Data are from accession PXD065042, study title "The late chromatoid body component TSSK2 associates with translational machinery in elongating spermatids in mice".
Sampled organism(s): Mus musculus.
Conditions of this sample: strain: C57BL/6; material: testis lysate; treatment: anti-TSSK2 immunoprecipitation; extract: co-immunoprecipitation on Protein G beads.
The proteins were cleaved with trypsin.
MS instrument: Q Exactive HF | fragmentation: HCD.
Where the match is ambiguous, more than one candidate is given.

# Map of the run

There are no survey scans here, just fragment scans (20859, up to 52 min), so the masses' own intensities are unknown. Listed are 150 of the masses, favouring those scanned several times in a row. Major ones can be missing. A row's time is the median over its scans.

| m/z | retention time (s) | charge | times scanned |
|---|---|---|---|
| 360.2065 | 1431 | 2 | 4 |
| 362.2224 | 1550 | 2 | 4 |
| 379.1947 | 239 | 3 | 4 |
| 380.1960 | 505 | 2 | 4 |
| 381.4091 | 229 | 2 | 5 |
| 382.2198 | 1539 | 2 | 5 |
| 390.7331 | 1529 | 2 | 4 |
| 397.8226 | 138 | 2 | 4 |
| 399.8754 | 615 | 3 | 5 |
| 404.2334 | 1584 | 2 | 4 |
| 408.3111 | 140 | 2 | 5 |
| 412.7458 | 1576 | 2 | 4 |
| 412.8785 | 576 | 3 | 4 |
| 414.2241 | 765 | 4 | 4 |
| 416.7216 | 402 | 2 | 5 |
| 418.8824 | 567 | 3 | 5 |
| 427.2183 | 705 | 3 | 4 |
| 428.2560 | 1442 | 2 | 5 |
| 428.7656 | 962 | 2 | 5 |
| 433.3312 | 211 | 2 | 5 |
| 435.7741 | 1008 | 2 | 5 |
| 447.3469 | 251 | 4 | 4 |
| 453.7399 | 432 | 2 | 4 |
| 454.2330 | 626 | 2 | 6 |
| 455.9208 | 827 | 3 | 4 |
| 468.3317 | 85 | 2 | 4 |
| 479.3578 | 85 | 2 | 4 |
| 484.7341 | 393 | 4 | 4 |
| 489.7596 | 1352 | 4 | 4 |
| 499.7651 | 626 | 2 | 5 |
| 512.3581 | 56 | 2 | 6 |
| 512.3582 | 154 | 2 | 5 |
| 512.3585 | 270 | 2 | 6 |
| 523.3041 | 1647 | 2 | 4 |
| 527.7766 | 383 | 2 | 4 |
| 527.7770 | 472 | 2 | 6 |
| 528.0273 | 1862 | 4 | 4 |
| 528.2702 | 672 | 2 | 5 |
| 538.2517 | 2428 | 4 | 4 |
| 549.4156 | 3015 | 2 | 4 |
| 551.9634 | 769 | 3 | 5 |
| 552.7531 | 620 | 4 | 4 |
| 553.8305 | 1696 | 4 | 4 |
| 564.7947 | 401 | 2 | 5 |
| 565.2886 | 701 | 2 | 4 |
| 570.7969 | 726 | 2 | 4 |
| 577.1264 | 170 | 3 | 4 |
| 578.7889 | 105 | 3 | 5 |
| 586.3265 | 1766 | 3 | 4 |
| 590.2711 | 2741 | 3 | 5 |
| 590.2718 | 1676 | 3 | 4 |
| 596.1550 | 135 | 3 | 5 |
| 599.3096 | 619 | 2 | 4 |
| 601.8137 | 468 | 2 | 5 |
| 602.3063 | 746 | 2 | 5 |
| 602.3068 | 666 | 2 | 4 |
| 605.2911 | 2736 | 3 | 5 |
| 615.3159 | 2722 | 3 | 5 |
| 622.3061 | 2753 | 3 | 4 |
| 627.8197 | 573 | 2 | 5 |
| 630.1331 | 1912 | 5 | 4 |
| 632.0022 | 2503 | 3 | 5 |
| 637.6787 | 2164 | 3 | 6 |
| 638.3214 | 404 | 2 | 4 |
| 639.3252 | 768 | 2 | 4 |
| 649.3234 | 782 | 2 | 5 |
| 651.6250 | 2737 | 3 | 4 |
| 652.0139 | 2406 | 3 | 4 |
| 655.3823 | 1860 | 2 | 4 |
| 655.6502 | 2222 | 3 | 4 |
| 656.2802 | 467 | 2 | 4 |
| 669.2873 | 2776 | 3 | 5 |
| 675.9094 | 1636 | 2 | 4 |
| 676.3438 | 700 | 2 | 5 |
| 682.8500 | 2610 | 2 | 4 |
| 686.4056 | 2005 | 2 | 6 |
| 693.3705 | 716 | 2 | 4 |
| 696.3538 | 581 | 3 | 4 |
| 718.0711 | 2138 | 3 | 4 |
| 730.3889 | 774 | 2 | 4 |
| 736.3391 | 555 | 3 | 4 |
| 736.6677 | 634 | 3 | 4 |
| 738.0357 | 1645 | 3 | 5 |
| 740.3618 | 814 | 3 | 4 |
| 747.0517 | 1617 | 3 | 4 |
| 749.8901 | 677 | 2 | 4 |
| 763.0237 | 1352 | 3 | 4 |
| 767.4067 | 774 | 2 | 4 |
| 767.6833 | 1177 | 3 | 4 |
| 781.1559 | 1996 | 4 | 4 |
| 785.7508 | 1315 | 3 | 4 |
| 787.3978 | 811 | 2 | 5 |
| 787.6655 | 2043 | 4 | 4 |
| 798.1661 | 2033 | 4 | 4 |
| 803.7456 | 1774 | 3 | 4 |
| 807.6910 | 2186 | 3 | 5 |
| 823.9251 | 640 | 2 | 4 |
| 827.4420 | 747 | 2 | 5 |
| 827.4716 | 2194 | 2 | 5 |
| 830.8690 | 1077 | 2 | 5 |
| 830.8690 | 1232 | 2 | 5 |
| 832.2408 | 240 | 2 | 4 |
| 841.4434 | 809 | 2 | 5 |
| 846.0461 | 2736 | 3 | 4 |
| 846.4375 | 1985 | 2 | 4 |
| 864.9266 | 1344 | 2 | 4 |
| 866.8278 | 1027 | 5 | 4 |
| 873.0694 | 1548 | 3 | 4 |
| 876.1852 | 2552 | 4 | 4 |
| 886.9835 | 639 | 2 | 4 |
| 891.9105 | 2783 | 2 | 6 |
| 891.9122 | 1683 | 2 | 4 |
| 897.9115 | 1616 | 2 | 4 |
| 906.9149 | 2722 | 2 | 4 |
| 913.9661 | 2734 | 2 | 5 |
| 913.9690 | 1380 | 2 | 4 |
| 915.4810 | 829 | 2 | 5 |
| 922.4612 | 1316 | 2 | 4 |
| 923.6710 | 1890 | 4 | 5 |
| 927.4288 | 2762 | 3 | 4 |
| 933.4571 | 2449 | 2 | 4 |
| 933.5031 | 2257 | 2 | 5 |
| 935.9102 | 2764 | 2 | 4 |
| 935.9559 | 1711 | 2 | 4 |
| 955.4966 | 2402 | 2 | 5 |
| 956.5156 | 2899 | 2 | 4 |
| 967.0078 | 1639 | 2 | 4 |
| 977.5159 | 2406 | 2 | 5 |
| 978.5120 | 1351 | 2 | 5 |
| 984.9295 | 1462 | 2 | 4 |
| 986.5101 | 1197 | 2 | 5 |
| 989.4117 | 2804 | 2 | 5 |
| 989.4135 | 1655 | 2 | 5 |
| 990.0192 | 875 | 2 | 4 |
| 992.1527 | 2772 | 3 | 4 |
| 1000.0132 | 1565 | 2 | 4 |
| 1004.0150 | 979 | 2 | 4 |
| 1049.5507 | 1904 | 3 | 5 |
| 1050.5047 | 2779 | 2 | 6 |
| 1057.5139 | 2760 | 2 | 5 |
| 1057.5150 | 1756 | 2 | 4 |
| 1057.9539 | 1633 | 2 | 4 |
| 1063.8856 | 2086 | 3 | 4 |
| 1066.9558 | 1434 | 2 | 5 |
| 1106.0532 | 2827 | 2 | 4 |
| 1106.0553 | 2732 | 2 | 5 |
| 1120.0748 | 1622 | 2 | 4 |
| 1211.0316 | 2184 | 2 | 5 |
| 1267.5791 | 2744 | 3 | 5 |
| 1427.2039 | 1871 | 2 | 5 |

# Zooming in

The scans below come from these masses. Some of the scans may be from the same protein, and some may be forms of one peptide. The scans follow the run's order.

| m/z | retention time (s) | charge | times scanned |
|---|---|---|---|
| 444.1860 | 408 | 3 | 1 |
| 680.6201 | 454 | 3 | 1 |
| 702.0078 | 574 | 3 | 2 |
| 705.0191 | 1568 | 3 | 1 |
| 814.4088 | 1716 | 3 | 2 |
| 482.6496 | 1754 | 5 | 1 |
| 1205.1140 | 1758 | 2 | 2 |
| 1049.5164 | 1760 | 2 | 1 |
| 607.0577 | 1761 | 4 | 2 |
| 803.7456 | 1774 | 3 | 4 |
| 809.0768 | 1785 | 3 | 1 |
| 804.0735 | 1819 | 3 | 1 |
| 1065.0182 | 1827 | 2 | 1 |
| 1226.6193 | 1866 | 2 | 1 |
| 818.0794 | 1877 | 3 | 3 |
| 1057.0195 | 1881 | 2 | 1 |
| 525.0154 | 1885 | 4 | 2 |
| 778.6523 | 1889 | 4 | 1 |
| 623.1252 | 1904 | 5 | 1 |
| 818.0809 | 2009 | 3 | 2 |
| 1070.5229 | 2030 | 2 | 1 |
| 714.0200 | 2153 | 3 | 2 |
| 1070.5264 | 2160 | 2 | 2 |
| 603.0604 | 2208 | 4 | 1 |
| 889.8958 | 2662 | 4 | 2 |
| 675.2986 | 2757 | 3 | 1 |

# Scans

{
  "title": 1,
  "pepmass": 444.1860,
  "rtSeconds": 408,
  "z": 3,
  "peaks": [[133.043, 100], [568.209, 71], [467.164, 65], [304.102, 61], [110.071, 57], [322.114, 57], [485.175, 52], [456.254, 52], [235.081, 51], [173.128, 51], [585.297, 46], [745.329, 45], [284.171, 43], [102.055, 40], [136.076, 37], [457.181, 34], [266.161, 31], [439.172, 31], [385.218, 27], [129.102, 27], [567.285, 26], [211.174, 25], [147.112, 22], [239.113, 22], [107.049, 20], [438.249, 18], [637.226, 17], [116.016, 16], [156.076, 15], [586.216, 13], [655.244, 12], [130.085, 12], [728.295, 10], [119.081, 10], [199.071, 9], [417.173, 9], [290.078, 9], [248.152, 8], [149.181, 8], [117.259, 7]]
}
Leading candidate: HN[Ammonia-loss]SYTC[Carbamidomethyl]EATHK
Reliability: 0.75
Marked peaks: immonium E (102.055) | immonium H (110.071) | y1-H2O (129.102) | y1-NH3 (130.085) | immonium C(cam) (133.043) | immonium Y (136.076) | y1 (147.112) | b2 (235.081) | internal TH (239.113) | y2-H2O (266.161) | y2 (284.171) | internal C[Carbamidomethyl]E (290.078) | b3-H2O (304.102) | b3 (322.114) | y3 (385.218) | y4-H2O (438.249) | y4 (456.254) | a4 (457.181) | b4-H2O (467.164) | b4 (485.175) | y5-H2O (567.285) | b5-H2O (568.209) | y5 (585.297) | b5 (586.216) | y6-NH3 (728.295) | y6 (745.329)

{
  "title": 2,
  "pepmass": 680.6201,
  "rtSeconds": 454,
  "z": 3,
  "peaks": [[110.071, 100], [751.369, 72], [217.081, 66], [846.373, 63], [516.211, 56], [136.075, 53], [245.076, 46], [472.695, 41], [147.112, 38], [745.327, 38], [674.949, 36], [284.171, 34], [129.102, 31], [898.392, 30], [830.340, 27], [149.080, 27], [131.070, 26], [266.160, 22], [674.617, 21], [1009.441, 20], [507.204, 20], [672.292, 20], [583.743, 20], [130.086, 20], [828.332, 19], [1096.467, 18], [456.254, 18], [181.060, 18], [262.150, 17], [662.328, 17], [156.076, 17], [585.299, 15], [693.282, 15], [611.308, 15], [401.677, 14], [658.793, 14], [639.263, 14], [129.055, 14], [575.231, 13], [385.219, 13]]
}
Leading candidate: DEYERHNSYTC[Carbamidomethyl]EATHK
Reliability: 0.99
Marked peaks: immonium H (110.071) | y1-H2O (129.102) | y1-NH3 (130.086) | immonium Y (136.075) | y1 (147.112) | a2 (217.081) | b2 (245.076) | y2-H2O (266.160) | y2 (284.171) | y3 (385.219) | y4 (456.254) | b7++ (472.695) | b8-H2O++ (507.204) | b8++ (516.211) | y5 (585.299) | b10-H2O++ (639.263) | precursor-H2O+++ (674.617) | precursor-NH3+++ (674.949) | b5 (693.282) | y6 (745.327) | b6 (830.340) | y7 (846.373) | y14++ (898.392) | y8 (1009.441) | y9 (1096.467)

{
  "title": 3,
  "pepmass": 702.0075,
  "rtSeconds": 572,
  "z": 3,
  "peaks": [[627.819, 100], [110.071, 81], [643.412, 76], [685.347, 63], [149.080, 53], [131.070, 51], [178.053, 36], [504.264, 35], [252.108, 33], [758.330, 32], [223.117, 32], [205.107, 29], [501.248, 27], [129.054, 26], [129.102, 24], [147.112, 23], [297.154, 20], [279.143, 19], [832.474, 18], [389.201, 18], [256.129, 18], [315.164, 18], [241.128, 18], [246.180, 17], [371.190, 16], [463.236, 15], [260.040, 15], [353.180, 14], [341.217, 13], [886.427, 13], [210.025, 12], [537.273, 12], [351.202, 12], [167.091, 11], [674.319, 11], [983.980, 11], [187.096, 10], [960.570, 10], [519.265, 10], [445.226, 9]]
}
Leading candidate: HNSYTCEATHKTSTSPIVK
Reliability: 0.90
Marked peaks: immonium H (110.071) | y1-H2O (129.102) | y1 (147.112) | y2 (246.180) | b2 (252.108) | y8 (832.474) | y9 (960.570) | y18++ (983.980)

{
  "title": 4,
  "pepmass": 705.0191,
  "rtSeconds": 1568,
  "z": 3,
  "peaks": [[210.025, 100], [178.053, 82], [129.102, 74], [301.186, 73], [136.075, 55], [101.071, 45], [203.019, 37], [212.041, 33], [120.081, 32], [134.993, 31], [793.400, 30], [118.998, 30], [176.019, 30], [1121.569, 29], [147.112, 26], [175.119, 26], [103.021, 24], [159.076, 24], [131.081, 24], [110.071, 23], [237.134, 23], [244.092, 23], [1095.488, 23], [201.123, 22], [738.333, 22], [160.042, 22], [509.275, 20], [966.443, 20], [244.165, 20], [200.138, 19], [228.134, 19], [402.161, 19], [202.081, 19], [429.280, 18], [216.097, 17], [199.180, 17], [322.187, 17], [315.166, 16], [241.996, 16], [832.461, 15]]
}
Leading candidate: ASQDINSYLSW[Oxidation]FQQKPGK
Reliability: 0.40
Marked peaks: immonium Q (101.071) | immonium F (120.081) | y1-H2O (129.102) | a2 (131.081) | immonium Y (136.075) | y1 (147.112) | b2 (159.076) | y3 (301.186) | internal INS (315.166) | b4 (402.161) | y4 (429.280) | y7 (832.461) | y9 (1121.569)

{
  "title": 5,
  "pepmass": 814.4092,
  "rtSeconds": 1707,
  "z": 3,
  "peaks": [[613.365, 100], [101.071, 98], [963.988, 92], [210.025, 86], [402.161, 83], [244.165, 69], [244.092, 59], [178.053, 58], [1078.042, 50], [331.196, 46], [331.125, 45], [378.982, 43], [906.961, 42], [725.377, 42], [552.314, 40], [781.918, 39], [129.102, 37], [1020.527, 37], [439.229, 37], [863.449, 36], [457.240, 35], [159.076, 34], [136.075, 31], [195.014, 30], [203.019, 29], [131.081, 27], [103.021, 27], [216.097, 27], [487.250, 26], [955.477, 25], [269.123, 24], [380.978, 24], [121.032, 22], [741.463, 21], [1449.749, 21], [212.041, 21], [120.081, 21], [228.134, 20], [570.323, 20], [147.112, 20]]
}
Leading candidate: ASQDINSYLSW[Dioxidation]FQQKPGKSPK
Reliability: 0.85
Marked peaks: immonium Q (101.071) | immonium F (120.081) | y1-H2O (129.102) | a2 (131.081) | immonium Y (136.075) | y1 (147.112) | b2 (159.076) | internal SQ (216.097) | internal IN (228.134) | internal QD (244.092) | y2 (244.165) | b3-H2O (269.123) | internal SQD (331.125) | y3 (331.196) | b4 (402.161) | y6 (613.365) | y12++ (725.377) | y7 (741.463) | y13++ (781.918) | y14++ (863.449) | y15++ (906.961) | y16-NH3++ (955.477) | y16++ (963.988) | y17++ (1020.527) | y18++ (1078.042) | y12 (1449.749)

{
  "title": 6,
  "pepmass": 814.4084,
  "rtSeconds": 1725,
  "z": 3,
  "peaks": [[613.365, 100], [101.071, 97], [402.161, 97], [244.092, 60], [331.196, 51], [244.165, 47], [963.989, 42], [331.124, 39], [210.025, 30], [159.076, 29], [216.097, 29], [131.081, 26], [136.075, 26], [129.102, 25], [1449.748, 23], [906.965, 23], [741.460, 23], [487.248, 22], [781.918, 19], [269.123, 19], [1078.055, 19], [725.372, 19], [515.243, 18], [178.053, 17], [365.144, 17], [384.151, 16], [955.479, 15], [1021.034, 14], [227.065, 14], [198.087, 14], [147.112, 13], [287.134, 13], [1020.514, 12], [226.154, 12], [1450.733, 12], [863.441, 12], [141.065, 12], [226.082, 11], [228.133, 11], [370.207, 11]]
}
Same precursor as scan 5 and at about the same time. The peaks in common include scan 5's y7, y12, y12++, y13++, y14++, y15++, y16++ and y18++.
Leading candidate: ASQDINSYLSW[Dioxidation]FQQKPGKSPK
Reliability: 0.85
Marked peaks: immonium Q (101.071) | y1-H2O (129.102) | a2 (131.081) | immonium Y (136.075) | b2-H2O (141.065) | y1 (147.112) | b2 (159.076) | internal SQ-H2O (198.087) | internal SQ (216.097) | y2-H2O (226.154) | internal IN (228.133) | internal QD (244.092) | y2 (244.165) | b3-H2O (269.123) | b3 (287.134) | internal SQD (331.124) | y3 (331.196) | internal NSY (365.144) | internal PGKS (370.207) | b4-H2O (384.151) | b4 (402.161) | a5 (487.248) | b5 (515.243) | y6 (613.365) | y12++ (725.372) | y7 (741.460) | y13++ (781.918) | y14++ (863.441) | y15++ (906.965) | y16-NH3++ (955.479) | y16++ (963.989) | y18++ (1078.055) | y12 (1449.748)

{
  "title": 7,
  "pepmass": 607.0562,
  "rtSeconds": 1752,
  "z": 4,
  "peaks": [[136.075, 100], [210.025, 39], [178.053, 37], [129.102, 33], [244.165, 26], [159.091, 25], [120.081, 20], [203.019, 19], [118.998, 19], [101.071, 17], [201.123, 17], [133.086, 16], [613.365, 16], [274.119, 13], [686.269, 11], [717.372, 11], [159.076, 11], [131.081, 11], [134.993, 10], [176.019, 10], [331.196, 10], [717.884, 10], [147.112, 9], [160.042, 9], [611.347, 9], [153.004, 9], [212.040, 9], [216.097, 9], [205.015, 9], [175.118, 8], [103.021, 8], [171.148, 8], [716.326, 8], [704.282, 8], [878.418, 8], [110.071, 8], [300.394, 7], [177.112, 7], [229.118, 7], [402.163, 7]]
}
Leading candidate: ASQDINSYLSW[Oxidation]FQQKPGKSPK
Reliability: 0.35
Marked peaks: immonium Q (101.071) | immonium F (120.081) | y1-H2O (129.102) | a2 (131.081) | immonium Y (136.075) | y1 (147.112) | b2 (159.076) | immonium W (159.091) | internal LS (201.123) | internal SQ (216.097) | internal DI (229.118) | y2 (244.165) | y3 (331.196) | b4 (402.163) | y6 (613.365) | b7 (716.326) | y12++ (717.372)

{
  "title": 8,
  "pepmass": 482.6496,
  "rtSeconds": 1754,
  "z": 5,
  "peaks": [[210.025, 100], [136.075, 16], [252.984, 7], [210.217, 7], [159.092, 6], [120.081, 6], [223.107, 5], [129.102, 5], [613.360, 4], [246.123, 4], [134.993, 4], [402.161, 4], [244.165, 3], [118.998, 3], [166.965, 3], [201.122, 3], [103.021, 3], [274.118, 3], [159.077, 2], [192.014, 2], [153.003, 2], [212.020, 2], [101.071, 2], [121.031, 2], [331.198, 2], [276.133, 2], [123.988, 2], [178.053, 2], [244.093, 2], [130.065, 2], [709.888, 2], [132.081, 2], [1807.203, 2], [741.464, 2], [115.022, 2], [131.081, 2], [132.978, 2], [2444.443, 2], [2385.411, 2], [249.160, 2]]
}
Compared with scan 6, this peptide measures about 31.99 Da lighter. Recurring here: that scan's b2, b4, y2, y3, y6 and y7.
Leading candidate: ASQDINSYLSWFQQKPGKSPK
Reliability: 0.90
Marked peaks: immonium Q (101.071) | immonium F (120.081) | y1-H2O (129.102) | a2 (131.081) | immonium Y (136.075) | b2 (159.077) | immonium W (159.092) | y2 (244.165) | y3 (331.198) | b4 (402.161) | y6 (613.360) | y7 (741.464)

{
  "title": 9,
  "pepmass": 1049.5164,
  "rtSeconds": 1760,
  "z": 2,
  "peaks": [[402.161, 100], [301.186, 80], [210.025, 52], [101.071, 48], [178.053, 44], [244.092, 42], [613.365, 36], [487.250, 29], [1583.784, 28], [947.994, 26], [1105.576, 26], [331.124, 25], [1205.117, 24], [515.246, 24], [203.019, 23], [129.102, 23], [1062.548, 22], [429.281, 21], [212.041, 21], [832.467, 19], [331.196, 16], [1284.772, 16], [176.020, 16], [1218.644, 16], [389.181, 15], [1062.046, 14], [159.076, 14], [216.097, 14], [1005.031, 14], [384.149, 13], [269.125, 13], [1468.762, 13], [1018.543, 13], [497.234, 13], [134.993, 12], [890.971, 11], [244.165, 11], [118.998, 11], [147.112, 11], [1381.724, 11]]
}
Relative to scan 6, the neutral mass is about 343.19 Da lighter. Shared peaks include that scan's b2, b4, b5 and y1.
Leading candidate: ASQDIN[Deamidated]SYLSWFQQKPGK
Reliability: 0.98
Marked peaks: immonium Q (101.071) | y1-H2O (129.102) | y1 (147.112) | b2 (159.076) | internal SQ (216.097) | internal QD (244.092) | b3-H2O (269.125) | y3 (301.186) | internal SQD (331.124) | b4-H2O (384.149) | b4 (402.161) | y4 (429.281) | a5 (487.250) | b5-H2O (497.234) | b5 (515.246) | y7 (832.467) | y8 (1018.543) | y9 (1105.576) | y11 (1381.724) | y12 (1468.762) | y13 (1583.784)

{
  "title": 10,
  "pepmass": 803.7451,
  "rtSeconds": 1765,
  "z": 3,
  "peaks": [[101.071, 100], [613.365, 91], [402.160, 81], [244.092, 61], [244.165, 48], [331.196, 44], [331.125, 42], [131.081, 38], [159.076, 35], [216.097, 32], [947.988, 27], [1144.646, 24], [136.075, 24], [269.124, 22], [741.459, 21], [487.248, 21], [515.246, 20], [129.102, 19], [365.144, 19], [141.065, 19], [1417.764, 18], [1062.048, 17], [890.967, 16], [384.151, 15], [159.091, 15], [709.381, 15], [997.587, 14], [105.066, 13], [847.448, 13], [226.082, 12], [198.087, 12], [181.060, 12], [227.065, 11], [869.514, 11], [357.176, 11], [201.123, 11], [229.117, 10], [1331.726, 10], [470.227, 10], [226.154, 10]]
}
Same neutral mass as scan 8, in a different charge state and at about the same time. The peaks in common include scan 8's b2, b4, y2, y3, y6 and y7.
Leading candidate: ASQDINSYLSWFQQKPGKSPK
Reliability: 0.99
Marked peaks: immonium Q (101.071) | y1-H2O (129.102) | a2 (131.081) | immonium Y (136.075) | b2-H2O (141.065) | b2 (159.076) | immonium W (159.091) | internal SQ-H2O (198.087) | internal LS (201.123) | internal SQ (216.097) | y2-H2O (226.154) | internal DI (229.117) | internal QD (244.092) | y2 (244.165) | b3-H2O (269.124) | internal SQD (331.125) | y3 (331.196) | internal QDI (357.176) | internal NSY (365.144) | b4-H2O (384.151) | b4 (402.160) | a5 (487.248) | b5 (515.246) | y6 (613.365) | y12++ (709.381) | y7 (741.459) | y14++ (847.448) | y8 (869.514) | y15++ (890.967) | y16++ (947.988) | y9 (997.587) | y18++ (1062.048) | y10 (1144.646) | y12 (1417.764)

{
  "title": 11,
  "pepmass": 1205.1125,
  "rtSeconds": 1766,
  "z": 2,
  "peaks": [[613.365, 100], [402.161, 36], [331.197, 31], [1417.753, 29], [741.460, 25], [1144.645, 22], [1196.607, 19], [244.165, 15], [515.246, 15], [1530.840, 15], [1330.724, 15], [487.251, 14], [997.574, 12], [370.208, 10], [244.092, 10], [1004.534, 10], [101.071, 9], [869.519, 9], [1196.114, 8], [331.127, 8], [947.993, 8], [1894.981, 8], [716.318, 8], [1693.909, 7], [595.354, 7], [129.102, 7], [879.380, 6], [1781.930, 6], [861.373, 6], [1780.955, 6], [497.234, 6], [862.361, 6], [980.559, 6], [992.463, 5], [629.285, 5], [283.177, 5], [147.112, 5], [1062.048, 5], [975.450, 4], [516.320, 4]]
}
Same neutral mass as scan 8, in a different charge state and at about the same time. Shared peaks include scan 8's b4, y2, y3, y6 and y7.
Leading candidate: ASQDINSYLSWFQQKPGKSPK
Reliability: 0.99
Marked peaks: immonium Q (101.071) | y1-H2O (129.102) | y1 (147.112) | internal QD (244.092) | y2 (244.165) | internal KPG (283.177) | y3 (331.197) | internal PGKS (370.208) | b4 (402.161) | a5 (487.251) | b5-H2O (497.234) | b5 (515.246) | y6-H2O (595.354) | y6 (613.365) | b6 (629.285) | b7 (716.318) | y7 (741.460) | b8-H2O (861.373) | b8-NH3 (862.361) | y8 (869.519) | b8 (879.380) | y16++ (947.993) | y9-NH3 (980.559) | b9 (992.463) | y9 (997.574) | y17++ (1004.534) | y18++ (1062.048) | y10 (1144.645) | precursor-H2O++ (1196.114) | precursor-NH3++ (1196.607) | y11 (1330.724) | y12 (1417.753) | y13 (1530.840) | y14 (1693.909) | y16 (1894.981)

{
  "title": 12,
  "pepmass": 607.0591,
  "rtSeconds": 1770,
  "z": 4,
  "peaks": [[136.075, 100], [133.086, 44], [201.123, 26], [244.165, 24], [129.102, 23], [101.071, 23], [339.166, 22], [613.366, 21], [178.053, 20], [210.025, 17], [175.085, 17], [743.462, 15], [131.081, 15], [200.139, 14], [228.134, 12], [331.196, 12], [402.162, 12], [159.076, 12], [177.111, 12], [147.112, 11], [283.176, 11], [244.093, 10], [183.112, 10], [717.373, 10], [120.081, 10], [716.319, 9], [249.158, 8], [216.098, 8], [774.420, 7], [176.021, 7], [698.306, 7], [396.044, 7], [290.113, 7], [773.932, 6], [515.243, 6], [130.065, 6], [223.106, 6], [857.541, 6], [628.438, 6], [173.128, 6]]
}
Against scan 10, this peptide measures about 15.99 Da heavier. The peaks in common include that scan's b2, b4, b5, y2, y3 and y6. Moved by the same mass, divided by the ion's charge: scan 10's y12++ to 717.373.
Leading candidate: ASQDINSYLSW[Oxidation]FQQKPGKSPK
Reliability: 0.65
Marked peaks: immonium Q (101.071) | immonium F (120.081) | y1-H2O (129.102) | a2 (131.081) | immonium Y (136.075) | y1 (147.112) | b2 (159.076) | internal LS-CO (173.128) | internal LS-H2O (183.112) | internal IN-CO (200.139) | internal LS (201.123) | internal SQ (216.098) | internal IN (228.134) | internal QD (244.093) | y2 (244.165) | internal KPG (283.176) | internal SW[Oxidation] (290.113) | y3 (331.196) | b4 (402.162) | b5 (515.243) | y6 (613.366) | b7-H2O (698.306) | b7 (716.319) | y12++ (717.373) | y13++ (773.932)

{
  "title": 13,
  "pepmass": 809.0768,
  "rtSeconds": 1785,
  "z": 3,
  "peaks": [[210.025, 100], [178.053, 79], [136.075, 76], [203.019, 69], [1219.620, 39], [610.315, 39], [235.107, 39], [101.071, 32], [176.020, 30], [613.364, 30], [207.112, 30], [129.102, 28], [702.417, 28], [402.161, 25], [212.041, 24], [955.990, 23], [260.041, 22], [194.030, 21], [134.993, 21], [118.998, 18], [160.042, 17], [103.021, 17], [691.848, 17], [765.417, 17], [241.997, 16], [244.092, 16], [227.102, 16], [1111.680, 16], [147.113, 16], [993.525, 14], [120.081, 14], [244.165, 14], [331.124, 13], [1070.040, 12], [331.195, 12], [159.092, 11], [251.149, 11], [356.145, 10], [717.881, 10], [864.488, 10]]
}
Leading candidate: ASQDINSYLSW[Oxidation]FQQKPGKSPK
Reliability: 0.35
Marked peaks: immonium Q (101.071) | immonium F (120.081) | y1-H2O (129.102) | immonium Y (136.075) | y1 (147.113) | immonium W (159.092) | y2 (244.165) | internal SQD (331.124) | y3 (331.195) | b4 (402.161) | y6 (613.364) | y16++ (955.990) | y18++ (1070.040)

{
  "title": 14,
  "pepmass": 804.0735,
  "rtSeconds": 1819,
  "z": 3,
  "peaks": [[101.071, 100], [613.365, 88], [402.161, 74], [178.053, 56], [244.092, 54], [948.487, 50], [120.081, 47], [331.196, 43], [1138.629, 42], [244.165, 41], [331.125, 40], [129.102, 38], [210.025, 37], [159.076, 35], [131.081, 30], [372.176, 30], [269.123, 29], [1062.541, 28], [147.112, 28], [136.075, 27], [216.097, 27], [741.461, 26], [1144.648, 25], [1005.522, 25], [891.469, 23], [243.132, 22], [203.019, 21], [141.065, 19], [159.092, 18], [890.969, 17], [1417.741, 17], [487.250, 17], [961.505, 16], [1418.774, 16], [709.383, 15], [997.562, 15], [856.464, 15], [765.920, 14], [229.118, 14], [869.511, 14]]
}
Relative to scan 10, this peptide measures about 0.99 Da heavier. Recurring here: scan 10's y3, y6, y7, y8, y10, y12, y12++ and y15++. Moved by the same mass, divided by the ion's charge: that scan's y16++ to 948.487, y18++ to 1062.541.
Leading candidate: ASQDIN[Deamidated]SYLSWFQQKPGKSPK
Reliability: 0.98
Marked peaks: immonium Q (101.071) | immonium F (120.081) | y1-H2O (129.102) | a2 (131.081) | immonium Y (136.075) | b2-H2O (141.065) | y1 (147.112) | b2 (159.076) | immonium W (159.092) | internal SQ (216.097) | internal DI (229.118) | internal QD (244.092) | y2 (244.165) | b3-H2O (269.123) | internal SQD (331.125) | y3 (331.196) | b4 (402.161) | y6 (613.365) | y12++ (709.383) | y7 (741.461) | y13++ (765.920) | y8 (869.511) | y15++ (890.969) | y15++ 13C (891.469) | y16++ (948.487) | y9 (997.562) | y18++ (1062.541) | y10 (1144.648) | y12 (1417.741)

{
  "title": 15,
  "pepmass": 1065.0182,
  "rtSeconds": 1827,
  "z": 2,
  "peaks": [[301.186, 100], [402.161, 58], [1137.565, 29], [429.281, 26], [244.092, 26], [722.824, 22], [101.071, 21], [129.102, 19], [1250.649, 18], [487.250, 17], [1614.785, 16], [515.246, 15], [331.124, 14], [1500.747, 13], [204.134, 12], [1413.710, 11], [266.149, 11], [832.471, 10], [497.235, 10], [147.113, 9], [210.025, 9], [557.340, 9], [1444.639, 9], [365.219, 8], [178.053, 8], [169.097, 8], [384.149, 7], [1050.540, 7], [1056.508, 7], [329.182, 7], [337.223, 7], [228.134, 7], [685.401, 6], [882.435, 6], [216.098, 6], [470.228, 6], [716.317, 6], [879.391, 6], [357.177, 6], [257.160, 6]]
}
Relative to scan 6, the neutral mass is about 312.18 Da lighter. The peaks in common include that scan's b4, b5 and y1. Moved by the same mass: that scan's y6 to 301.186 (y3 here), y7 to 429.281 (y4 here), y12 to 1137.565 (y9 here).
Leading candidate: ASQDINSYLSW[Dioxidation]FQQKPGK
Reliability: 0.90
Marked peaks: immonium Q (101.071) | y1-H2O (129.102) | y1 (147.113) | y2 (204.134) | internal SQ (216.098) | internal IN (228.134) | internal QD (244.092) | internal QK (257.160) | y3 (301.186) | internal SQD (331.124) | internal QDI (357.177) | b4-H2O (384.149) | b4 (402.161) | y4 (429.281) | a5 (487.250) | b5-H2O (497.235) | b5 (515.246) | y5 (557.340) | y6 (685.401) | b7 (716.317) | y7 (832.471) | b8 (879.391) | y8 (1050.540) | precursor-NH3++ (1056.508) | y9 (1137.565) | y10 (1250.649) | y11 (1413.710) | b12 (1444.639) | y12 (1500.747) | y13 (1614.785)

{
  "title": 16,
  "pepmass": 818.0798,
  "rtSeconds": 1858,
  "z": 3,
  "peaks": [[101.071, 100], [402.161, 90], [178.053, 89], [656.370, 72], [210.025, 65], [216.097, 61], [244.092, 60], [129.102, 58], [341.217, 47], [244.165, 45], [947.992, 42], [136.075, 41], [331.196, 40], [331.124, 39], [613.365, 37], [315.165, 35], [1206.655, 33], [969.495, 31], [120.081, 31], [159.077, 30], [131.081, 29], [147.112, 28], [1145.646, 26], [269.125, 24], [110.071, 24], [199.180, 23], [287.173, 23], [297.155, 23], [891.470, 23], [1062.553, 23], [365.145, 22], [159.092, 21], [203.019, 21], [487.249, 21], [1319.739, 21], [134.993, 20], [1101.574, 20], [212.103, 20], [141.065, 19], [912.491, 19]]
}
Leading candidate: ASQDINSYLSWFQQKPGK[Carbamyl]SPK
Reliability: 0.25
Alternatives: ASQDINSYLSWFQQK[Carbamyl]PGKSPK 0.10
Too few site-determining ions to place the modification firmly.
Marked peaks (first sequence): immonium Q (101.071) | immonium F (120.081) | y1-H2O (129.102) | a2 (131.081) | immonium Y (136.075) | b2-H2O (141.065) | y1 (147.112) | b2 (159.077) | immonium W (159.092) | y2 (244.165) | b3-H2O (269.125) | internal INS-H2O (297.155) | internal INS (315.165) | internal SQD (331.124) | y3 (331.196) | internal NSY (365.145) | b4 (402.161) | y6 (656.370) | y16++ (969.495)

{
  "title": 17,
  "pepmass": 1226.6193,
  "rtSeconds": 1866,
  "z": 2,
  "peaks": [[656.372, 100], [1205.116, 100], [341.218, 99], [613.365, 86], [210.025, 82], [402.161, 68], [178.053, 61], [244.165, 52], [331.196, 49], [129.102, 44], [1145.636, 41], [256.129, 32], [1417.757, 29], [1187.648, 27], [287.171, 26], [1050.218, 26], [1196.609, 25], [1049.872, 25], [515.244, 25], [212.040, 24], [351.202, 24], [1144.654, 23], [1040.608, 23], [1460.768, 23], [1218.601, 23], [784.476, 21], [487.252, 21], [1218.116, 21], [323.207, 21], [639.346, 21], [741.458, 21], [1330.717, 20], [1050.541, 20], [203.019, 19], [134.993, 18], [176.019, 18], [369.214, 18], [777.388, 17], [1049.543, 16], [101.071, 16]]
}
Leading candidate: unknown

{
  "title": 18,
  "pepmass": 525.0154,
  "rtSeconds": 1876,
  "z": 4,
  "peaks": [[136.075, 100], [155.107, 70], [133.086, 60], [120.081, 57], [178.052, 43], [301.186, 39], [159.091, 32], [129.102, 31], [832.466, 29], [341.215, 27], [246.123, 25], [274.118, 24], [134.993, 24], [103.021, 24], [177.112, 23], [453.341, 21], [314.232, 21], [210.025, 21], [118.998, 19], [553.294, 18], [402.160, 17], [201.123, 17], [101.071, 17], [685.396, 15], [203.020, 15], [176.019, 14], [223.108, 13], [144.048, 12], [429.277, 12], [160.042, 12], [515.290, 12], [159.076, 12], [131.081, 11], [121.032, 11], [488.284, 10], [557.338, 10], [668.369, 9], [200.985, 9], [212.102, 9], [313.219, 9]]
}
Against scan 9, the neutral mass is about 0.99 Da lighter. Recurring here: scan 9's b2, b4, y3, y4 and y7.
Leading candidate: ASQDINSYLSWFQQKPGK
Reliability: 0.90
Marked peaks: immonium Q (101.071) | immonium F (120.081) | y1-H2O (129.102) | a2 (131.081) | immonium Y (136.075) | b2 (159.076) | immonium W (159.091) | y3 (301.186) | b4 (402.160) | y4 (429.277) | y9++ (553.294) | y5 (557.338) | y6-NH3 (668.369) | y6 (685.396) | y7 (832.466)

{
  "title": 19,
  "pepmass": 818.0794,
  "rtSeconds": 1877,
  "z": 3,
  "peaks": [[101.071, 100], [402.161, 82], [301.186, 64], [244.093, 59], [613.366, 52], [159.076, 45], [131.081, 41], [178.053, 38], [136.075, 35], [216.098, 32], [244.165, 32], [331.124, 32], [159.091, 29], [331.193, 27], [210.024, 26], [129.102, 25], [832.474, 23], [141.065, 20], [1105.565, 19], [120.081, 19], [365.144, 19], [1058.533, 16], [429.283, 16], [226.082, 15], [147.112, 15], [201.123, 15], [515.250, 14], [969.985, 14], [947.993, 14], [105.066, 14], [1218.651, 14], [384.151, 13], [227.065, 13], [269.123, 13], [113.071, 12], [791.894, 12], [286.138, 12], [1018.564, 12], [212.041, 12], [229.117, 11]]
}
Leading candidate: ASQDINSYLSWFQQK[Carbamyl]PGKSPK
Reliability: 0.30
Marked peaks: immonium Q (101.071) | immonium F (120.081) | y1-H2O (129.102) | a2 (131.081) | immonium Y (136.075) | b2-H2O (141.065) | y1 (147.112) | b2 (159.076) | immonium W (159.091) | internal LS (201.123) | internal SQ (216.098) | internal DI (229.117) | internal QD (244.093) | y2 (244.165) | b3-H2O (269.123) | internal SQD (331.124) | y3 (331.193) | internal NSY (365.144) | b4-H2O (384.151) | b4 (402.161) | b5 (515.250) | y6 (613.366)

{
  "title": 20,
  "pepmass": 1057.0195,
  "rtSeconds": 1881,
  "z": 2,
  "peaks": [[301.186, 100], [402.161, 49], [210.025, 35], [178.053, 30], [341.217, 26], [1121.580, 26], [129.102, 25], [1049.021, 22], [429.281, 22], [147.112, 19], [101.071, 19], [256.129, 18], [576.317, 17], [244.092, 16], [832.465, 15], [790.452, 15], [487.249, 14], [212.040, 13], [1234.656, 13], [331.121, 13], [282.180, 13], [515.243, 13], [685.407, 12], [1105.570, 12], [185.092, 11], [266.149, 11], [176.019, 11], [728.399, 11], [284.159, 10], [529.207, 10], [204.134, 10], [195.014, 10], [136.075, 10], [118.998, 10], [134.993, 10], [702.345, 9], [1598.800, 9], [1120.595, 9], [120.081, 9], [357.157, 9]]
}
Relative to scan 18, this peptide measures about 15.99 Da heavier. The peaks in common include that scan's b4, y3, y4 and y7.
Leading candidate: ASQDINSYLSW[Oxidation]FQQKPGK
Reliability: 0.70
Marked peaks: immonium Q (101.071) | immonium F (120.081) | y1-H2O (129.102) | immonium Y (136.075) | y1 (147.112) | y2 (204.134) | internal QD (244.092) | y3-NH3 (284.159) | y3 (301.186) | internal SQD (331.121) | b4 (402.161) | y4 (429.281) | a5 (487.249) | b5 (515.243) | y7 (832.465) | y9 (1121.580) | y10 (1234.656) | y13 (1598.800)

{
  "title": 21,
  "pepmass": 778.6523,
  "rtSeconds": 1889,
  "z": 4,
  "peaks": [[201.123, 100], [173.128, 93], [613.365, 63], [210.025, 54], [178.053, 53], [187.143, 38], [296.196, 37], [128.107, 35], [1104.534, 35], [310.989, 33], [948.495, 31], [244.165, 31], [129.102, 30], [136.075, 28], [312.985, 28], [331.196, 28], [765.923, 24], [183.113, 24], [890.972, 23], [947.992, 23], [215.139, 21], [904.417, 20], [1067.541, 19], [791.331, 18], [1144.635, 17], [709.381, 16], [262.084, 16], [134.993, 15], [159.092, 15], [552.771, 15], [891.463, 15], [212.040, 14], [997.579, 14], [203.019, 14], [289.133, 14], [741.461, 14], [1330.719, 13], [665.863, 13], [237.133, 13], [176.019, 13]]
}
Compared with scan 10, this peptide measures about 702.37 Da heavier. Shared peaks include that scan's y3, y6, y7, y9, y10, y12++, y15++ and y16++. Shifted by that mass: scan 10's b4 to 1104.534 (b10 here).
Leading candidate: VTITC[Carbamidomethyl]KASQDINSYLSWFQQKPGKSPK
Reliability: 0.99
Marked peaks: y1-H2O (129.102) | immonium Y (136.075) | immonium W (159.092) | a2 (173.128) | b2-H2O (183.113) | internal TI-CO (187.143) | b2 (201.123) | internal TI (215.139) | y2 (244.165) | internal TC[Carbamidomethyl] (262.084) | internal C[Carbamidomethyl]K (289.133) | b3-H2O (296.196) | y3 (331.196) | b10++ (552.771) | y6 (613.365) | y11++ (665.863) | y12++ (709.381) | y7 (741.461) | y13++ (765.923) | y15++ (890.972) | y16++ (947.992) | y16++ 13C (948.495) | y9 (997.579) | b10 (1104.534) | y10 (1144.635) | y11 (1330.719)

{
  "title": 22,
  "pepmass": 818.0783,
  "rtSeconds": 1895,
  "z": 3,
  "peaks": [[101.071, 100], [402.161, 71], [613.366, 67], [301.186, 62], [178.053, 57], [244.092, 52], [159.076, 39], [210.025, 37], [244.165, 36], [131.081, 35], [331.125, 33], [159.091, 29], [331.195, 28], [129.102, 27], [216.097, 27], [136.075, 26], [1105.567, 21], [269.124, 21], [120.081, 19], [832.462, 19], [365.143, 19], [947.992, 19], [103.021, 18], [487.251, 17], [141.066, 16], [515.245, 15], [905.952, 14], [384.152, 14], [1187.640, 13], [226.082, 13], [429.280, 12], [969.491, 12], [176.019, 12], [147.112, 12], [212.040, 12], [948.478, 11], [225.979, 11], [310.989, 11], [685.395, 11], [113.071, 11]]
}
Leading candidate: ASQDINSYLSWFQQK[Carbamyl]PGKSPK
Reliability: 0.35
Marked peaks: immonium Q (101.071) | immonium F (120.081) | y1-H2O (129.102) | a2 (131.081) | immonium Y (136.075) | b2-H2O (141.066) | y1 (147.112) | b2 (159.076) | immonium W (159.091) | internal SQ (216.097) | internal QD (244.092) | y2 (244.165) | b3-H2O (269.124) | internal SQD (331.125) | y3 (331.195) | internal NSY (365.143) | b4-H2O (384.152) | b4 (402.161) | a5 (487.251) | b5 (515.245) | y6 (613.366) | y16++ (969.491) | y10 (1187.640)

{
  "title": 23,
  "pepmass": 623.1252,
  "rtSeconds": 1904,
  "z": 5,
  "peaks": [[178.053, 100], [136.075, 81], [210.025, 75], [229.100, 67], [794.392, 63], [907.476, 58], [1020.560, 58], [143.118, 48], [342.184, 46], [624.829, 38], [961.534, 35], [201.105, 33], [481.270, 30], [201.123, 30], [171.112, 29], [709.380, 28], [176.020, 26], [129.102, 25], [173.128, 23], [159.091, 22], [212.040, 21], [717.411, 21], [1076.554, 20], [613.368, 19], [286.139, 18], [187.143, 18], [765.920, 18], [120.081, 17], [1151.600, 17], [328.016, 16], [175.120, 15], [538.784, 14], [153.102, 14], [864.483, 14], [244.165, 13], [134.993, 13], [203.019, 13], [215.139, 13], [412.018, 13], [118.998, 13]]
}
The same neutral mass as scan 21, in a different charge state and at about the same time. Shared peaks include that scan's b2, y2, y6, y12++ and y13++.
Leading candidate: VTITC[Carbamidomethyl]KASQDINSYLSWFQQKPGKSPK
Reliability: 0.60
Marked peaks: immonium F (120.081) | y1-H2O (129.102) | immonium Y (136.075) | immonium W (159.091) | a2 (173.128) | b2 (201.123) | y2 (244.165) | y6 (613.368) | y12++ (709.380) | y13++ (765.920)

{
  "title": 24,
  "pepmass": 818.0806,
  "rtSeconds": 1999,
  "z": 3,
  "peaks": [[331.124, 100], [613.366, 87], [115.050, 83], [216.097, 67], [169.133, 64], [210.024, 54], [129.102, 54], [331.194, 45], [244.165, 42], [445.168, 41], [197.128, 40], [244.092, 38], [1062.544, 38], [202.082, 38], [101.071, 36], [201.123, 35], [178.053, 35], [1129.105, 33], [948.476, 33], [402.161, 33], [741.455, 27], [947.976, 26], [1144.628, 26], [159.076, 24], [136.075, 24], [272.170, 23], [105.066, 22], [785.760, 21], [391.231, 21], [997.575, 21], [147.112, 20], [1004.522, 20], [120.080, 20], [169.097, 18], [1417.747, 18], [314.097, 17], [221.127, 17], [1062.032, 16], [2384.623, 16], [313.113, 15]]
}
Compared with scan 10, this peptide measures about 43.01 Da heavier. The peaks in common include scan 10's y3, y6, y7, y9, y10, y12, y16++ and y18++. Moved by the same mass: scan 10's b2 to 202.082, b4 to 445.168.
Leading candidate: [Carbamyl]-ASQDINSYLSWFQQKPGKSPK
Reliability: 0.85
Marked peaks: immonium Q (101.071) | b1 (115.050) | immonium F (120.080) | y1-H2O (129.102) | immonium Y (136.075) | y1 (147.112) | internal LS (201.123) | b2 (202.082) | internal SQ (216.097) | internal QD (244.092) | y2 (244.165) | b3-NH3 (313.113) | internal SQD (331.124) | y3 (331.194) | b4 (445.168) | y6 (613.366) | y7 (741.455) | y16++ (947.976) | y16++ 13C (948.476) | y9 (997.575) | y17++ (1004.522) | y18++ (1062.032) | y10 (1144.628) | y12 (1417.747)

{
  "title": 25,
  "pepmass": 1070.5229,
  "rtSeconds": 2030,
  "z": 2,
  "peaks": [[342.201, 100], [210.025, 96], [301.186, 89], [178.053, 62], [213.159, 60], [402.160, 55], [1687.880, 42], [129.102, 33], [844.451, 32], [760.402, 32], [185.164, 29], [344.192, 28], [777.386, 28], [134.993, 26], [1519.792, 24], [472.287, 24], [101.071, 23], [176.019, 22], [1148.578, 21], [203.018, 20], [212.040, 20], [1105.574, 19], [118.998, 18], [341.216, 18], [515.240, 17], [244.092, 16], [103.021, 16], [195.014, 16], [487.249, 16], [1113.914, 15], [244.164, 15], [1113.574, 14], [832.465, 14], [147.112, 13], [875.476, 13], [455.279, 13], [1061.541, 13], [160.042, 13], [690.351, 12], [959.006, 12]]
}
Leading candidate: ASQDINSYLSWFQQK[Carbamyl]PGK
Reliability: 0.35
Marked peaks: immonium Q (101.071) | y1-H2O (129.102) | y1 (147.112) | y3 (301.186) | b4 (402.160) | y4 (472.287) | a5 (487.249) | b5 (515.240) | y7 (875.476) | y8 (1061.541) | y9 (1148.578)

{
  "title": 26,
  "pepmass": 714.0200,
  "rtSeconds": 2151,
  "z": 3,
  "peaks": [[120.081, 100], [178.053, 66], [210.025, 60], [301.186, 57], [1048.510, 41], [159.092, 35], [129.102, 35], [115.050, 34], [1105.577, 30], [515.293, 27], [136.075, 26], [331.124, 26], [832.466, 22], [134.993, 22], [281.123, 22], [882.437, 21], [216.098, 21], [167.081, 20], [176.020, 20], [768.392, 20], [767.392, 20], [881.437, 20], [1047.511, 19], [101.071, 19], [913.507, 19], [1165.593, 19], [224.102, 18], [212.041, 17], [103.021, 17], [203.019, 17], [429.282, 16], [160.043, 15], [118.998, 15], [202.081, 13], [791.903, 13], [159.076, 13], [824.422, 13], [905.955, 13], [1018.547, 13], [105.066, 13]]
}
Compared with scan 18, this peptide measures about 43.01 Da heavier. Shared peaks include scan 18's y3, y4 and y7. Moved by the same mass: scan 18's b2 to 202.081.
Leading candidate: [Carbamyl]-ASQDINSYLSWFQQKPGK
Reliability: 0.60
Marked peaks: immonium Q (101.071) | b1 (115.050) | immonium F (120.081) | y1-H2O (129.102) | immonium Y (136.075) | immonium W (159.092) | b2 (202.081) | y3 (301.186) | internal SQD (331.124) | y4 (429.282) | y13++ (791.903) | y7 (832.466) | y15++ (905.955) | y8 (1018.547) | y9 (1105.577)

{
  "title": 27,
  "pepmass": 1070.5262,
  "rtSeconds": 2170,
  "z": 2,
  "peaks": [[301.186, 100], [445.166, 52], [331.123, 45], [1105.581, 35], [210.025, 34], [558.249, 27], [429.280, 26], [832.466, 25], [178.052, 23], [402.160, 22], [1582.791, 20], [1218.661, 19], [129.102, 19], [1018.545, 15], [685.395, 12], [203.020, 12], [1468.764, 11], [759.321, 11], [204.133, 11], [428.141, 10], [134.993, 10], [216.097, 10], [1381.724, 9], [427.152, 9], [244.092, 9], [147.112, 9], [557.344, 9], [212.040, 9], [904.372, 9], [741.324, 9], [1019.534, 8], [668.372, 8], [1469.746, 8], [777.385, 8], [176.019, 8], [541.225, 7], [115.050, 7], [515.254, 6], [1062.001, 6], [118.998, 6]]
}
Compared with scan 18, the neutral mass is about 43.01 Da heavier. The peaks in common include that scan's y3, y4, y5, y6 and y7. Shifted by that mass: scan 18's b4 to 445.166.
Leading candidate: [Carbamyl]-ASQDINSYLSWFQQKPGK
Reliability: 0.80
Marked peaks: b1 (115.050) | y1-H2O (129.102) | y1 (147.112) | y2 (204.133) | internal SQ (216.097) | internal QD (244.092) | y3 (301.186) | internal SQD (331.123) | b4-H2O (427.152) | b4-NH3 (428.141) | y4 (429.280) | b4 (445.166) | b5-NH3 (541.225) | y5 (557.344) | b5 (558.249) | y6-NH3 (668.372) | y6 (685.395) | b7 (759.321) | y7 (832.466) | b8-H2O (904.372) | y8 (1018.545) | precursor-NH3++ (1062.001) | y9 (1105.581) | y10 (1218.661) | y11 (1381.724) | y12 (1468.764) | y13 (1582.791)

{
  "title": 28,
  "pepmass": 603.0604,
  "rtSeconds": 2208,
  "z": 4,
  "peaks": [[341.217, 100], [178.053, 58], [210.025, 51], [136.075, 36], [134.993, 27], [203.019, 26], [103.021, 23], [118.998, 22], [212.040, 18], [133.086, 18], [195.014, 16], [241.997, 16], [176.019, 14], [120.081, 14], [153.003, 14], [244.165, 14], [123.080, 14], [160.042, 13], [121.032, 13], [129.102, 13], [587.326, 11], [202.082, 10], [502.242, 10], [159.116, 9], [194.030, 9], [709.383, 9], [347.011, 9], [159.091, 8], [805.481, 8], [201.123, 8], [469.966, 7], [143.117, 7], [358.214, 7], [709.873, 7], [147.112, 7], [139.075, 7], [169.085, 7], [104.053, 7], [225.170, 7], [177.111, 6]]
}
Against scan 14, the neutral mass is about 0.99 Da lighter. Recurring here: that scan's y1, y2 and y12++.
Leading candidate: ASQDINSYLSWFQQKPGKSPK
Reliability: 0.60
Marked peaks: immonium F (120.081) | y1-H2O (129.102) | immonium Y (136.075) | y1 (147.112) | immonium W (159.091) | y2 (244.165) | y12++ (709.383)

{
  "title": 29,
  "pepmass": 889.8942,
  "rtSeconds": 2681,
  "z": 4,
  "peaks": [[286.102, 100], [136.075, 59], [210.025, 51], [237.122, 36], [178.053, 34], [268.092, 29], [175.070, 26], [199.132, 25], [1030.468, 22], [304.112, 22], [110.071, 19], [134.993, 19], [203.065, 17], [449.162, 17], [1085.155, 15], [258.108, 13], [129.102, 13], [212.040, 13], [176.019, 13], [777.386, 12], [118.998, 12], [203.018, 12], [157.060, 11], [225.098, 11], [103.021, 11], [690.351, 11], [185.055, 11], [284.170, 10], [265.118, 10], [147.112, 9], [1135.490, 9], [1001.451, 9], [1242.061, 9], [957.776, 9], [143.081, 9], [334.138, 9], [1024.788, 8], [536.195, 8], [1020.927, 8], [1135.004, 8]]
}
Leading candidate: DSTYSMSSTLTLTKDEYERHNSYTC[Carbamidomethyl]EATHK as its M+1 isotope
Reliability: 0.45
Alternatives: DSTYSMSSTLTLTKDEYERHN[Deamidated]SYTC[Carbamidomethyl]EATHK 0.30
Deamidation and a 13C precursor both add about 1 Da.
Marked peaks (first sequence): immonium H (110.071) | y1-H2O (129.102) | immonium Y (136.075) | y1 (147.112) | a2 (175.070) | b2-H2O (185.055) | b2 (203.065) | internal TY-CO (237.122) | internal TY (265.118) | y2 (284.170) | b3-H2O (286.102) | b3 (304.112) | b4-H2O (449.162) | b5-H2O (536.195) | y24+++ (957.776) | y25+++ (1001.451) | y26+++ (1030.468) | y18++ (1135.004) | y20++ (1242.061)

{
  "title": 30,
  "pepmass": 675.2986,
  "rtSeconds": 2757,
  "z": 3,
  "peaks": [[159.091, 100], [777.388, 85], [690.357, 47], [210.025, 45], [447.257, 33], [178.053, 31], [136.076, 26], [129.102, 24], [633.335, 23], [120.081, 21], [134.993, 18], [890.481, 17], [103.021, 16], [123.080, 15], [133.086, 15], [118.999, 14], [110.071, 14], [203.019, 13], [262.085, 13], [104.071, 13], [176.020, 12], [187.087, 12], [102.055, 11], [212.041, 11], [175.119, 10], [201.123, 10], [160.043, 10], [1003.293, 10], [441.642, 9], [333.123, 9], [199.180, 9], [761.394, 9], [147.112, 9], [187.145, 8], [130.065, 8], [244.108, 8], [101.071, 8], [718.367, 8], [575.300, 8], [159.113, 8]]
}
Leading candidate: none found

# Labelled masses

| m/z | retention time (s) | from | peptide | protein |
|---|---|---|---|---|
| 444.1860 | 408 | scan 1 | HN[Ammonia-loss]SYTC[Carbamidomethyl]EATHK (uncertain) | Anti-colorectal carcinoma light chain (Q7TS98), if the peptide is right |
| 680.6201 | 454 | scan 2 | DEYERHNSYTC[Carbamidomethyl]EATHK | Anti-colorectal carcinoma light chain (Q7TS98) |
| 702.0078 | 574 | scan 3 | HNSYTCEATHKTSTSPIVK | Anti-colorectal carcinoma light chain (Q7TS98) |
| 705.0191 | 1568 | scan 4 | ASQDINSYLSW[Oxidation]FQQKPGK (only a guess) | Anti-colorectal carcinoma light chain (Q7TS98), if the peptide is right |
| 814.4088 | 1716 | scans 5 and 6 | ASQDINSYLSW[Dioxidation]FQQKPGKSPK | Anti-colorectal carcinoma light chain (Q7TS98) |
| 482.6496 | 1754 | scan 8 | ASQDINSYLSWFQQKPGKSPK | Anti-colorectal carcinoma light chain (Q7TS98) |
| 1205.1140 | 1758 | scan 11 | ASQDINSYLSWFQQKPGKSPK | Anti-colorectal carcinoma light chain (Q7TS98) |
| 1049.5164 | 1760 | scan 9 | ASQDIN[Deamidated]SYLSWFQQKPGK | Anti-colorectal carcinoma light chain (Q7TS98) |
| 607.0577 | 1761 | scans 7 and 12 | ASQDINSYLSW[Oxidation]FQQKPGKSPK (uncertain) | Anti-colorectal carcinoma light chain (Q7TS98), if the peptide is right |
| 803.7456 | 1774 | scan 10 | ASQDINSYLSWFQQKPGKSPK | Anti-colorectal carcinoma light chain (Q7TS98) |
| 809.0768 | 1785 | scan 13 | ASQDINSYLSW[Oxidation]FQQKPGKSPK (only a guess) | Anti-colorectal carcinoma light chain (Q7TS98), if the peptide is right |
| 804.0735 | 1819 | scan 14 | ASQDIN[Deamidated]SYLSWFQQKPGKSPK | Anti-colorectal carcinoma light chain (Q7TS98) |
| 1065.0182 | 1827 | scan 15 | ASQDINSYLSW[Dioxidation]FQQKPGK | Anti-colorectal carcinoma light chain (Q7TS98) |
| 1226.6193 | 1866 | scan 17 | unassigned | - |
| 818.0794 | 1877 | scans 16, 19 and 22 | ASQDINSYLSWFQQK[Carbamyl]PGKSPK (only a guess) | Anti-colorectal carcinoma light chain (Q7TS98), if the peptide is right |
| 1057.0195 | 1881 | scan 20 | ASQDINSYLSW[Oxidation]FQQKPGK (uncertain) | Anti-colorectal carcinoma light chain (Q7TS98), if the peptide is right |
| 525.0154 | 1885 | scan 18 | ASQDINSYLSWFQQKPGK | Anti-colorectal carcinoma light chain (Q7TS98) |
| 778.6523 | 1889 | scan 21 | VTITC[Carbamidomethyl]KASQDINSYLSWFQQKPGKSPK | Anti-colorectal carcinoma light chain (Q7TS98) |
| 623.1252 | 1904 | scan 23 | VTITC[Carbamidomethyl]KASQDINSYLSWFQQKPGKSPK (uncertain) | Anti-colorectal carcinoma light chain (Q7TS98), if the peptide is right |
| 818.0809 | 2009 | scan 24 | [Carbamyl]-ASQDINSYLSWFQQKPGKSPK | Anti-colorectal carcinoma light chain (Q7TS98) |
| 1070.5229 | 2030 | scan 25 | ASQDINSYLSWFQQK[Carbamyl]PGK (only a guess) | Anti-colorectal carcinoma light chain (Q7TS98), if the peptide is right |
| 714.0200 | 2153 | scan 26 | [Carbamyl]-ASQDINSYLSWFQQKPGK (uncertain) | Anti-colorectal carcinoma light chain (Q7TS98), if the peptide is right |
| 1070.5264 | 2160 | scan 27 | [Carbamyl]-ASQDINSYLSWFQQKPGK (uncertain) | Anti-colorectal carcinoma light chain (Q7TS98), if the peptide is right |
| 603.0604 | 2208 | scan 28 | ASQDINSYLSWFQQKPGKSPK (uncertain) | Anti-colorectal carcinoma light chain (Q7TS98), if the peptide is right |
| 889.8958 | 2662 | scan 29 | DSTYSMSSTLTLTKDEYERHNSYTC[Carbamidomethyl]EATHK as its M+1 isotope (only a guess) | Anti-colorectal carcinoma light chain (Q7TS98), if the peptide is right |
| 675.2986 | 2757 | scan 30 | unassigned | - |

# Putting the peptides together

- Scans 2, 3, 5, 6, 8, 9, 10, 11, 14, 15, 18, 21 and 24: 5 peptides of Anti-colorectal carcinoma light chain (Q7TS98). These scans cover residues 41-67 and 206-229 of its 236 residues. Scans 1, 4, 7, 12, 13, 16, 19, 20, 22, 23, 25, 26, 27, 28 and 29 may belong here too.